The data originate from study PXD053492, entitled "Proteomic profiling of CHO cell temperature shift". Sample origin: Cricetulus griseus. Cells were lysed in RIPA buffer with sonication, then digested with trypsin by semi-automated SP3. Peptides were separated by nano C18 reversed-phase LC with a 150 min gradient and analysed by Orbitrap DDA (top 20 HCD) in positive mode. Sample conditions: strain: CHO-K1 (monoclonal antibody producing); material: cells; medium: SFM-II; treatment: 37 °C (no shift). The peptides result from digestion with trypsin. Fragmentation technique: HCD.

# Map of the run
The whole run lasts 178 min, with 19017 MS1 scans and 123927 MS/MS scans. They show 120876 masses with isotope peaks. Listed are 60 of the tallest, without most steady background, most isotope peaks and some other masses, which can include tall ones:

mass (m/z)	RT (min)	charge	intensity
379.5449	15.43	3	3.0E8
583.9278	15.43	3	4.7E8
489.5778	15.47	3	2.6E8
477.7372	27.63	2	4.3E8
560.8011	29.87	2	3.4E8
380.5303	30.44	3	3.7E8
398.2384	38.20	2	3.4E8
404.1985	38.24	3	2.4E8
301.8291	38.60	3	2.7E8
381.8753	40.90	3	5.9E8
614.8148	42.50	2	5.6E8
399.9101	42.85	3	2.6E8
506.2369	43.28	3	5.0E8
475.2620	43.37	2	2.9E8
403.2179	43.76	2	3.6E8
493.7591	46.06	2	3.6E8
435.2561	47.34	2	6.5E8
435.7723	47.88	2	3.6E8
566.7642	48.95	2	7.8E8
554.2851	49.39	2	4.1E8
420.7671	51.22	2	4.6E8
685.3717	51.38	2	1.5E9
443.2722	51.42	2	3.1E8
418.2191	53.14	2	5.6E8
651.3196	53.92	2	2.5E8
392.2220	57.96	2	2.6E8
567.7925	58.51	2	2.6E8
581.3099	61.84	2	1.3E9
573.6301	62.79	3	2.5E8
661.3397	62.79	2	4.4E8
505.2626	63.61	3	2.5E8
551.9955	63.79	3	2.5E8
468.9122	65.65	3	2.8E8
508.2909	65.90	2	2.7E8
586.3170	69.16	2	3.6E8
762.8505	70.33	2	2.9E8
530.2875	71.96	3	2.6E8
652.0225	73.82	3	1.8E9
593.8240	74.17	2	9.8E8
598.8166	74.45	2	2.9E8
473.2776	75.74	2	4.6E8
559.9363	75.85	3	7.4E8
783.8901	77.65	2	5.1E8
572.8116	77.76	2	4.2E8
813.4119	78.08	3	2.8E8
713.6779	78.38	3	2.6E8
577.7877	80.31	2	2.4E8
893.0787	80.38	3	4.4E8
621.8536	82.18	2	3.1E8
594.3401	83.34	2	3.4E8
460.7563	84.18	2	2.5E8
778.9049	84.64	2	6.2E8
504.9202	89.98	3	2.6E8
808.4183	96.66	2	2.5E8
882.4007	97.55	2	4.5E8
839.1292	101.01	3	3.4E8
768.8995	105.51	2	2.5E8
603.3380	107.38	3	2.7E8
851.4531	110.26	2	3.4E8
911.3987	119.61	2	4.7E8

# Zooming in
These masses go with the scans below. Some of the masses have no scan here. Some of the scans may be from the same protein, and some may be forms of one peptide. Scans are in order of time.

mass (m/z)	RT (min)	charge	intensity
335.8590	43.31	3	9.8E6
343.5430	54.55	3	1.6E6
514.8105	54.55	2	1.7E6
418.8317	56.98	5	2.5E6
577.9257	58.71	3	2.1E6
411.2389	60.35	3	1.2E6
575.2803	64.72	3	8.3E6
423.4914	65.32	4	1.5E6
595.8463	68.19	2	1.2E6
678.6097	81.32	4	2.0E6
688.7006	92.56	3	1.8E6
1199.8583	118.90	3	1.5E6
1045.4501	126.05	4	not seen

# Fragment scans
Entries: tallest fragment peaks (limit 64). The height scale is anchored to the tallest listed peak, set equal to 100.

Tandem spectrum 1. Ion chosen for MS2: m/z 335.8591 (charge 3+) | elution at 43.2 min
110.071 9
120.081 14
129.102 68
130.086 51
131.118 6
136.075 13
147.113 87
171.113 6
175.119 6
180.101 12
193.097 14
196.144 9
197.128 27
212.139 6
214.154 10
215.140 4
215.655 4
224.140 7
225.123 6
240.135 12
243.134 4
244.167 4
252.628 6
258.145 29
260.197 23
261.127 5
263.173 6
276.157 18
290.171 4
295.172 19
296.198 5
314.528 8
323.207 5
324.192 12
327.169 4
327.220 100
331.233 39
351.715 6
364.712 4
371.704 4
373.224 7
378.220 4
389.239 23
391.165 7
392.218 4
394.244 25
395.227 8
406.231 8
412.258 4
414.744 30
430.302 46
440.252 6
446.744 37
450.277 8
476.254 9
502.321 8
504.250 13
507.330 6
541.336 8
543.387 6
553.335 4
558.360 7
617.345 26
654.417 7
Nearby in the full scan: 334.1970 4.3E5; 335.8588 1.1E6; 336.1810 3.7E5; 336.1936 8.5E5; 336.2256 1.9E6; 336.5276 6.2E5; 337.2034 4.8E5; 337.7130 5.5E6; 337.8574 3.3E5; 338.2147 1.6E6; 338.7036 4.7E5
Annotation: 129.102 is y1-H2O, 130.086 is y1-NH3, 147.113 is y1, 197.128 is b2-CH4SO, 252.628 is b4^2, 258.145 is y2-H2O, 261.127 is b2, 276.157 is y2, 314.528 is precursor-CH4SO^3, 364.712 is y6-NH3^2, 373.224 is y6^2, 389.239 is y3, 391.165 is M[Oxidation]KD internal, 414.744 is y7-CH4SO^2, 440.252 is b4-CH4SO, 446.744 is y7^2, 476.254 is a4, 502.321 is y4, 504.250 is b4, 553.335 is b5-CH4SO
Putative peptide: IM[Oxidation]KDILEK [99%]

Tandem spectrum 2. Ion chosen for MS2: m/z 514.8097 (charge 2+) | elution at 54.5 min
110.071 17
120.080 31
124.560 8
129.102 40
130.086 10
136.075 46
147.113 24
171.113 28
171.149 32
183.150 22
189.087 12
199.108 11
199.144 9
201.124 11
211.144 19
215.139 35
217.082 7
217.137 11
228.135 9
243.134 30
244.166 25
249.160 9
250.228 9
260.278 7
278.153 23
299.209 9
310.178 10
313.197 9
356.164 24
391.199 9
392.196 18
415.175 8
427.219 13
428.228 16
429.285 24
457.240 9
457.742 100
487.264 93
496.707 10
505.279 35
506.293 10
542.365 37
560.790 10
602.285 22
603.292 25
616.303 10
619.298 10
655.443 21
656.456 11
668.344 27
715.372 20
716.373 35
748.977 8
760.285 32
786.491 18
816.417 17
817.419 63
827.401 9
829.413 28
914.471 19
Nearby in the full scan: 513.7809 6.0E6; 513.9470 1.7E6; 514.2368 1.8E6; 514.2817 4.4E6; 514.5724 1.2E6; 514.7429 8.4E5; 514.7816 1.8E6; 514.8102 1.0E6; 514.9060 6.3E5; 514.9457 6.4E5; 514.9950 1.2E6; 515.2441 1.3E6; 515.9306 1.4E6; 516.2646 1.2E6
Annotation: 129.102 is y1-H2O, 130.086 is y1-NH3, 147.113 is y1, 215.139 is a2, 243.134 is b2, 244.166 is y2, 299.209 is LGK internal, 356.164 is b3-H2O, 429.285 is y4, 487.264 is b4, 506.293 is precursor-NH3^2, 542.365 is y5, 655.443 is y6, 786.491 is y7
Putative peptide: ELMLLGKPK [99%]

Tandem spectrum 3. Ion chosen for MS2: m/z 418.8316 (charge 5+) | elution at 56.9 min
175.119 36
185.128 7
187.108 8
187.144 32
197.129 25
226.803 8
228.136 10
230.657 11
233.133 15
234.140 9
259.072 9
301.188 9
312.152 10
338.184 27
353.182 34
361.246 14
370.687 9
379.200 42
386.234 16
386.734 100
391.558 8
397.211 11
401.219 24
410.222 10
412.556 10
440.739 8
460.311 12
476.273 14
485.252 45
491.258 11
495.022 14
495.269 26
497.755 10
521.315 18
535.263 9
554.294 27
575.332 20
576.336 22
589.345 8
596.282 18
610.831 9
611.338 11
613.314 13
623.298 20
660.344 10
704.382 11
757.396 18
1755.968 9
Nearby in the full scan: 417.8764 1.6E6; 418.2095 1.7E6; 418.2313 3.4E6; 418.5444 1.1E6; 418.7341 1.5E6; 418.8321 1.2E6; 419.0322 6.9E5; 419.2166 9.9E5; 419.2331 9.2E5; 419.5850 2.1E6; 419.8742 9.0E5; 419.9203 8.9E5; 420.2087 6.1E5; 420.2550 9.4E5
Annotation: 175.119 is y1, 370.687 is y6-NH3^2, 379.200 is y6^2, 554.294 is b10^2, 610.831 is b11^2, 611.338 is b11^2 13C, 660.344 is y5, 757.396 is y6
Putative peptide: LDSGKELHINIIPNKQDR [45%] or LDSGKELHINLIPNKQDR [45%]
Leucine and isoleucine cannot be told apart here.

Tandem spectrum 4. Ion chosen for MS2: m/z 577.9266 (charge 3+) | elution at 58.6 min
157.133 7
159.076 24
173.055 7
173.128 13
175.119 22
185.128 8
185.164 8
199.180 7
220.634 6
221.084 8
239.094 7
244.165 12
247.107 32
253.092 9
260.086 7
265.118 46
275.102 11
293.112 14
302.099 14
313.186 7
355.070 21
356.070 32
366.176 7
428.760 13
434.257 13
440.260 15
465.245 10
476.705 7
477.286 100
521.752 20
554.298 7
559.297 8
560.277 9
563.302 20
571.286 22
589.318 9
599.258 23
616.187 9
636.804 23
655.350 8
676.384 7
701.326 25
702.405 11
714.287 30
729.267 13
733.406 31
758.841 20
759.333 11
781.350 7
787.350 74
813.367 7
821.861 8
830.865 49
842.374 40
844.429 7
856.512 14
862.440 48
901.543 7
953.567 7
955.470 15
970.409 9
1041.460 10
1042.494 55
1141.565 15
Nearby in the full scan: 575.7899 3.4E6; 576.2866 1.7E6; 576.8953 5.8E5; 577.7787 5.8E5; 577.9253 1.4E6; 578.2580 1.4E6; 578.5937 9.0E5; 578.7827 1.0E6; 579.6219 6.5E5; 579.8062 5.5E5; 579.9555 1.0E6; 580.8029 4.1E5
Annotation: 159.076 is b2, 175.119 is y1, 260.086 is SGD internal, 302.099 is GDE internal, 521.752 is y8^2, 571.286 is y9^2, 599.258 is y4, 636.804 is y10^2, 701.326 is y11^2, 714.287 is y5, 758.841 is y12^2, 787.350 is y13^2, 821.861 is y14-H2O^2, 830.865 is y14^2, 842.374 is y6, 955.470 is y7, 1042.494 is y8, 1141.565 is y9
Putative peptide: ASGDEMVSLKDYC[Carbamidomethyl]TR [99%]

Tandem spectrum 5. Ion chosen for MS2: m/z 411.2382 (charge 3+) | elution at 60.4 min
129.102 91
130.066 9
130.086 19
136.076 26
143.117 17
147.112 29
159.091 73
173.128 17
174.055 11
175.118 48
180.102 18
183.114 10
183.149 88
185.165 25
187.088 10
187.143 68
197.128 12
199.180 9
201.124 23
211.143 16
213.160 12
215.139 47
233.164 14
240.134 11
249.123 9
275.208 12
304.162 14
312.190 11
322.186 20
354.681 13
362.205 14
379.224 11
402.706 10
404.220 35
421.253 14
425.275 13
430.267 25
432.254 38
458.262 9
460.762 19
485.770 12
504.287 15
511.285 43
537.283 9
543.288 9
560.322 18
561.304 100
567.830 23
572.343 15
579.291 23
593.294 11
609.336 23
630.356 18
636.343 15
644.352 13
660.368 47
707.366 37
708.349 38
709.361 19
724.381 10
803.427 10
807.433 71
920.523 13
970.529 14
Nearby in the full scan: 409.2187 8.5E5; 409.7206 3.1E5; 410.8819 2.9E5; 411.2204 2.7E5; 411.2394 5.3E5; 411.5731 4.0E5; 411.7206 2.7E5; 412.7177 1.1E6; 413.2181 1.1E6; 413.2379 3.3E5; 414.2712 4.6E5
Annotation: 175.118 is y1, 183.149 is a2, 211.143 is b2, 304.162 is y2, 312.190 is b3, 362.205 is TLF internal, 404.220 is y6^2, 425.275 is b4, 432.254 is y3, 460.762 is y7^2, 511.285 is y8^2, 543.288 is y4-H2O, 561.304 is y4, 567.830 is y9^2, 572.343 is b5, 660.368 is y5, 807.433 is y6, 920.523 is y7
Putative peptide: PITLFVEKER [99%]

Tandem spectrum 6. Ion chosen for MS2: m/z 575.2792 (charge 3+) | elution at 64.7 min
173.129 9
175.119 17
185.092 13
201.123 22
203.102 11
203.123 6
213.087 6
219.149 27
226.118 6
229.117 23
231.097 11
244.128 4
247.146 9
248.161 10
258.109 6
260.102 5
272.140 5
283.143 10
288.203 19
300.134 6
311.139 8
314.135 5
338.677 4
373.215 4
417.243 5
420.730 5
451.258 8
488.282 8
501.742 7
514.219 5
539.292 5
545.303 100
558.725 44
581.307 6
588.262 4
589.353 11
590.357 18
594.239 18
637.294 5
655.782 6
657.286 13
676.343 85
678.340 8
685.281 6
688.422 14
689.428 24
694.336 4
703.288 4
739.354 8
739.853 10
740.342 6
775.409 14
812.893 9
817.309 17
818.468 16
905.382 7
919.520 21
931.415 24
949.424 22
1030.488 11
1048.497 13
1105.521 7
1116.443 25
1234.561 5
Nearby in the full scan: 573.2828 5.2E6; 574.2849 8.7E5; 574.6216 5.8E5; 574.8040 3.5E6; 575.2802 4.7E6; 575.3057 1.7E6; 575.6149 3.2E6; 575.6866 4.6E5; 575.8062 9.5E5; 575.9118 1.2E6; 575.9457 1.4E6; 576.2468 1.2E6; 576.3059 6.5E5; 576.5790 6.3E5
Annotation: none made
Putative peptide: not identified

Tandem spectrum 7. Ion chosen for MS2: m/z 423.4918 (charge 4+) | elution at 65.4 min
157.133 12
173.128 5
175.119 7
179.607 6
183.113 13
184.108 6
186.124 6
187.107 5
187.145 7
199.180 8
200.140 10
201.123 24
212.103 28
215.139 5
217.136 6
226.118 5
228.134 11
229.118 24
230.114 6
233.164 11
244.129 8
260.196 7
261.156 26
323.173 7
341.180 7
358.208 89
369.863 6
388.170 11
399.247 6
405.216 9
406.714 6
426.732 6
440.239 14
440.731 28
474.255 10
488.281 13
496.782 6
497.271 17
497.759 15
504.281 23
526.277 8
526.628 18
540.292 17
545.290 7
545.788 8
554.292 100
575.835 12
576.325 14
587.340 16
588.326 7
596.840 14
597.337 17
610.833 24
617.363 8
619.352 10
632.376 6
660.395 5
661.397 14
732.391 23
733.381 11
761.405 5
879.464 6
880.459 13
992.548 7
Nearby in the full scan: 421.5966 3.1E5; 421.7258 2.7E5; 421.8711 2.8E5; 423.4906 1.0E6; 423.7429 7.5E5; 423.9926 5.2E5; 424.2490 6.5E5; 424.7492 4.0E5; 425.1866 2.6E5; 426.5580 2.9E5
Annotation: 179.607 is y3^2, 184.108 is PN-CO internal, 186.124 is GK internal, 200.140 is IN-CO internal, 201.123 is a2, 212.103 is PN internal, 228.134 is IN internal, 229.118 is b2, 244.129 is y2-NH3, 261.156 is y2, 341.180 is y3-NH3, 358.208 is y3, 369.863 is b10^3, 440.731 is b8^2, 488.281 is y13^3, 497.271 is b9^2, 526.628 is y14^3, 545.290 is b10-H2O^2, 545.788 is b10-NH3^2, 554.292 is b10^2, 587.340 is y10-NH3^2, 610.833 is b11^2, 880.459 is b8
Putative peptide: LDSGKELHINIIPNK [50%] or LDSGKELHINLIPNK [50%]
Leucine and isoleucine cannot be told apart here.

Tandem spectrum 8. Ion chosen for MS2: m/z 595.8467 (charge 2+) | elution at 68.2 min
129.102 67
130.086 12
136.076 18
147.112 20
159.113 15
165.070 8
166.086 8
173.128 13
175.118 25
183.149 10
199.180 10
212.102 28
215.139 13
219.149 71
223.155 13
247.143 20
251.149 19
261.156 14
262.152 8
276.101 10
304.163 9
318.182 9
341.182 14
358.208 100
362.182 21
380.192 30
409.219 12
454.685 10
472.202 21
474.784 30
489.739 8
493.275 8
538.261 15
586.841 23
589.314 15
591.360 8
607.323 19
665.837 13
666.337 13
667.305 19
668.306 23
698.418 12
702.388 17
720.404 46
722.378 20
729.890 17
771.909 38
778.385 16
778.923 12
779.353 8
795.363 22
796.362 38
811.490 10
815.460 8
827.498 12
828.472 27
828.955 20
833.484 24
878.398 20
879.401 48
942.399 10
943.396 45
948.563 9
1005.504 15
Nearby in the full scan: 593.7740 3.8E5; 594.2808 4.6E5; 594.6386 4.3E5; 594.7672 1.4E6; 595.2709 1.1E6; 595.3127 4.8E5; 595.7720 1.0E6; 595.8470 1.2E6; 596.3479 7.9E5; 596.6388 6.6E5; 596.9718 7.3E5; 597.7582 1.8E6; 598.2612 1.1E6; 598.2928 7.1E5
Annotation: 129.102 is y1-H2O, 130.086 is y1-NH3, 147.112 is y1, 215.139 is a2, 261.156 is y2, 304.163 is b5^2, 341.182 is y3-NH3, 358.208 is y3, 362.182 is b3-H2O, 380.192 is b3, 474.784 is y8^2, 493.275 is b4, 586.841 is precursor-H2O^2, 589.314 is b5-H2O, 607.323 is b5, 698.418 is y6, 702.388 is b6-H2O, 720.404 is b6, 833.484 is b7, 948.563 is y8
Putative peptide: ELHINIIPNK [50%] or ELHINLIPNK [50%]
Leucine and isoleucine cannot be told apart here.
Looks chimeric with: FVM[Oxidation]QEEFSR, 2+, precursor 594.77. Ions: 175.118 is y1, 247.143 is b2, 262.152 is y2, 409.219 is y3, 538.261 is y4, 667.305 is y5, 795.363 is y6, 942.399 is y7

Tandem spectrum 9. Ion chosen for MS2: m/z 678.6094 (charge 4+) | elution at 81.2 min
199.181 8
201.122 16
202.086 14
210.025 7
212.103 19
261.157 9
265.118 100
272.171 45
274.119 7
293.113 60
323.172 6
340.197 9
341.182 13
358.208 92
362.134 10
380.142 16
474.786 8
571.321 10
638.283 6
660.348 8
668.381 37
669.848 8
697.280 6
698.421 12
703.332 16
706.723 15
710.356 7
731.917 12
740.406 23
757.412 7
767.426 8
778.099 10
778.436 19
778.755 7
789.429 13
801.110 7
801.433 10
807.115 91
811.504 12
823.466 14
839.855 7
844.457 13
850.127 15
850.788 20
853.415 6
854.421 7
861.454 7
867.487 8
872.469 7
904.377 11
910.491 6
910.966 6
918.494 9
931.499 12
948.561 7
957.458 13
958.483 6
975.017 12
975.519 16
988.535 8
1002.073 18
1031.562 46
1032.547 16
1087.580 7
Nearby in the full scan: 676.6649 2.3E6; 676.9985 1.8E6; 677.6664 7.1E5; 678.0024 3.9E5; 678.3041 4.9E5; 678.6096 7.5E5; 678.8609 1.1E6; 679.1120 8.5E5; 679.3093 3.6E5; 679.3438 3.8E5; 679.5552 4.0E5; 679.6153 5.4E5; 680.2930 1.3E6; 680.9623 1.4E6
Annotation: 201.122 is SL internal, 212.103 is PN internal, 261.157 is y2, 265.118 is a2, 293.113 is b2, 340.197 is y3-H2O, 341.182 is y3-NH3, 358.208 is y3, 362.134 is b3-H2O, 380.142 is b3, 474.786 is y8^2, 668.381 is y18^3, 698.421 is y6, 706.723 is y19^3, 731.917 is y13^2, 740.406 is y20^3, 778.099 is y21^3, 778.436 is y21^3 13C, 789.429 is y14^2, 807.115 is y22^3, 811.504 is y7, 850.127 is y23^3, 948.561 is y8, 1002.073 is y18^2
Putative peptide: YESLTDPSKLDSGKELHINIIPNK [50%] or YESLTDPSKLDSGKELHINLIPNK [50%]
Leucine and isoleucine cannot be told apart here.

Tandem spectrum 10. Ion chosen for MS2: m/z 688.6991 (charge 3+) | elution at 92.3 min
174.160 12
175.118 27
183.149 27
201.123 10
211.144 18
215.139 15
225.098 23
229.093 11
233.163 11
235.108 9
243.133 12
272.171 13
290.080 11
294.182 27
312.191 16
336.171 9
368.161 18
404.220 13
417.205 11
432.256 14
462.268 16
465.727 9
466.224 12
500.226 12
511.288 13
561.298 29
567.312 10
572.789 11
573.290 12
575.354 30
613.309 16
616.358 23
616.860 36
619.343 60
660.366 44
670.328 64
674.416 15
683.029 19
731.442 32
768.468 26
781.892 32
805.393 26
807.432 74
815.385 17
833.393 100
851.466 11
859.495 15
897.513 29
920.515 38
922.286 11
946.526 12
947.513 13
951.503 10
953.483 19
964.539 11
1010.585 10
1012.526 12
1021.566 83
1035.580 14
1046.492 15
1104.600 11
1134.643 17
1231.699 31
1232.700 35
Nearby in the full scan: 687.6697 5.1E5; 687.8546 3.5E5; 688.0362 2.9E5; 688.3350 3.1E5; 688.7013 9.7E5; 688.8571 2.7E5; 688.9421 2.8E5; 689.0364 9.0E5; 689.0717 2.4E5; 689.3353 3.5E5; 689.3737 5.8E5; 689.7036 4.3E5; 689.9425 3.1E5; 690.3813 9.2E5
Compared with scan 5, this peptide measures about 832.38 Da heavier. Recurring here: that scan's y1, y3, y4, y5, y6, y6^2, y7 and y8^2.
Annotation: 175.118 is y1, 183.149 is PI-CO internal, 211.144 is PI internal, 215.139 is IT internal, 225.098 is b2, 294.182 is PIT-H2O internal, 312.191 is PIT internal, 404.220 is y6^2, 417.205 is b7^2, 432.256 is y3, 465.727 is b8^2, 500.226 is b4, 511.288 is y8^2, 561.298 is y4, 572.789 is b10^2, 573.290 is b10^2 13C, 613.309 is b5, 616.358 is y10^2, 660.366 is y5, 670.328 is b6, 683.029 is precursor-NH3^3, 805.393 is a7, 807.432 is y6, 815.385 is b7-H2O, 833.393 is b7, 920.515 is y7, 1021.566 is y8, 1134.643 is y9, 1231.699 is y10, 1232.700 is y10 13C
Putative peptide: HSQFIGYPITLFVEKER [99%]

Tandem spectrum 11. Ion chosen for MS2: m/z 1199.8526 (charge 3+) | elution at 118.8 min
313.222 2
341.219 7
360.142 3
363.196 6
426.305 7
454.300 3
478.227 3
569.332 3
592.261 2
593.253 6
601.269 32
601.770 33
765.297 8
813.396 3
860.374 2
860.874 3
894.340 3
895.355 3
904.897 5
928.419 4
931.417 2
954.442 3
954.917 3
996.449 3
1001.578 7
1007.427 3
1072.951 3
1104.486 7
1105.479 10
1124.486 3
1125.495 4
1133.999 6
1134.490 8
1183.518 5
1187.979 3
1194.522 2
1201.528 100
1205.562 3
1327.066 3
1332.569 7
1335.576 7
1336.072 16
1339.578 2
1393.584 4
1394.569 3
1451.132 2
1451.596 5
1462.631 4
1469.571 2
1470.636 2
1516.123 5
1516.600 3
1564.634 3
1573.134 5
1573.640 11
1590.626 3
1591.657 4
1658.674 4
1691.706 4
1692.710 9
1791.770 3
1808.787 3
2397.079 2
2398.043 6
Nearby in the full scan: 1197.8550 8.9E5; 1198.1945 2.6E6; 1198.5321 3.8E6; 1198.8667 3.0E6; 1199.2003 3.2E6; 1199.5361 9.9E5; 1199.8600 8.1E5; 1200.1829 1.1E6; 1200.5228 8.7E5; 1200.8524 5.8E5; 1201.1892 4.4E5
Annotation: 313.222 is a4, 341.219 is b4, 360.142 is TEE internal, 363.196 is y3, 426.305 is a5, 454.300 is b5, 478.227 is y4, 569.332 is b6, 592.261 is y11-H2O^2, 593.253 is y5, 601.269 is y11^2, 601.770 is y11^2 13C, 765.297 is y7, 813.396 is b8, 894.340 is y8, 928.419 is b9, 931.417 is y17^2, 1007.427 is y9, 1104.486 is y10, 1183.518 is y11-H2O, 1201.528 is y11, 1327.066 is y25-NH3^2, 1332.569 is y12, 1335.576 is y25^2, 1336.072 is y25^2 13C, 1573.640 is y14-NH3, 1691.706 is y15
Putative peptide: LGLGIDEDDPTVDDTSAAVTEEMPPLEGDDDTSR plus a sodium ion in place of a proton (+21.982 Da), site not determined [40%] or anything else [60%]

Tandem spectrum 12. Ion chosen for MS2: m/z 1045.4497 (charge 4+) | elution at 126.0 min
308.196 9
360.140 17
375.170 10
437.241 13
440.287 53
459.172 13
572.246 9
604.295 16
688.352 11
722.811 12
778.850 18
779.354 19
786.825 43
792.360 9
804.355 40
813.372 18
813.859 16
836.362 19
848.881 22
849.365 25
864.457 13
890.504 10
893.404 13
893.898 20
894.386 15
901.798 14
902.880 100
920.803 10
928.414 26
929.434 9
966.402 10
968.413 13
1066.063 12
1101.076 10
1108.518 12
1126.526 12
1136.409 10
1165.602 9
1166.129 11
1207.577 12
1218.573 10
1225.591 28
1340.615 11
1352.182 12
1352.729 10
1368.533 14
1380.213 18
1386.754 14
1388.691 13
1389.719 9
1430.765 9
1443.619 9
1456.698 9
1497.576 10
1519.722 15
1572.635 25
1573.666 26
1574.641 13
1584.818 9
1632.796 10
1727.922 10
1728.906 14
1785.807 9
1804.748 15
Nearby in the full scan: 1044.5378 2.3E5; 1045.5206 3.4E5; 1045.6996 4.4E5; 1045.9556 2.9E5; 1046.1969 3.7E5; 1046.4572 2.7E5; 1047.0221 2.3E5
Annotation: 308.196 is PPL internal, 360.140 is TEE internal, 437.241 is PPLE internal, 902.880 is y16^2, 928.414 is b9, 966.402 is y8, 968.413 is y17^2, 1108.518 is b11-H2O, 1126.526 is b11, 1207.577 is b12-H2O, 1225.591 is b12, 1340.615 is b13, 1368.533 is y12, 1497.576 is y13, 1785.807 is b18, 1804.748 is y16
Putative peptide: LGLGIDEDDPTVDDTSAAVTEEMPPLEGDDDTSRMEEVD [90%]

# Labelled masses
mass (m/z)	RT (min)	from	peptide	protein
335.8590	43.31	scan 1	IM[Oxidation]KDILEK	HSP90AA1
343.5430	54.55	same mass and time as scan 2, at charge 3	ELMLLGKPK	Tfam
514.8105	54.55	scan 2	ELMLLGKPK	Tfam
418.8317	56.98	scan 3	LDSGKELHINIIPNKQDR (I or L uncertain)	HSP90AA1
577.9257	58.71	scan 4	ASGDEMVSLKDYC[Carbamidomethyl]TR	HSP90AA1
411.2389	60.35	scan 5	PITLFVEKER	HSP90AA1
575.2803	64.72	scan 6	unknown	-
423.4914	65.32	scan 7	LDSGKELHINIIPNK (I or L uncertain)	HSP90AA1
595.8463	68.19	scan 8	ELHINIIPNK (I or L uncertain)	HSP90AA1
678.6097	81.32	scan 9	YESLTDPSKLDSGKELHINIIPNK (I or L uncertain)	HSP90AA1
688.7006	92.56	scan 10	HSQFIGYPITLFVEKER	HSP90AA1
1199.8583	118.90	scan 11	LGLGIDEDDPTVDDTSAAVTEEMPPLEGDDDTSR plus a sodium ion in place of a proton (+21.982 Da), site not determined (only a guess)	HSP90AA1, if the peptide is right
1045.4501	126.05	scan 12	LGLGIDEDDPTVDDTSAAVTEEMPPLEGDDDTSRMEEVD	HSP90AA1

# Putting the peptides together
- Scans 1, 3, 4, 5, 7, 8, 9, 10 and 12: 9 peptides of Heat shock protein HSP 90-alpha (HSP90AA1, P46633). These scans cover residues 61-87, 210-226, 470-484, 575-582 and 695-733 of its 733 residues. Scan 11 may belong here too.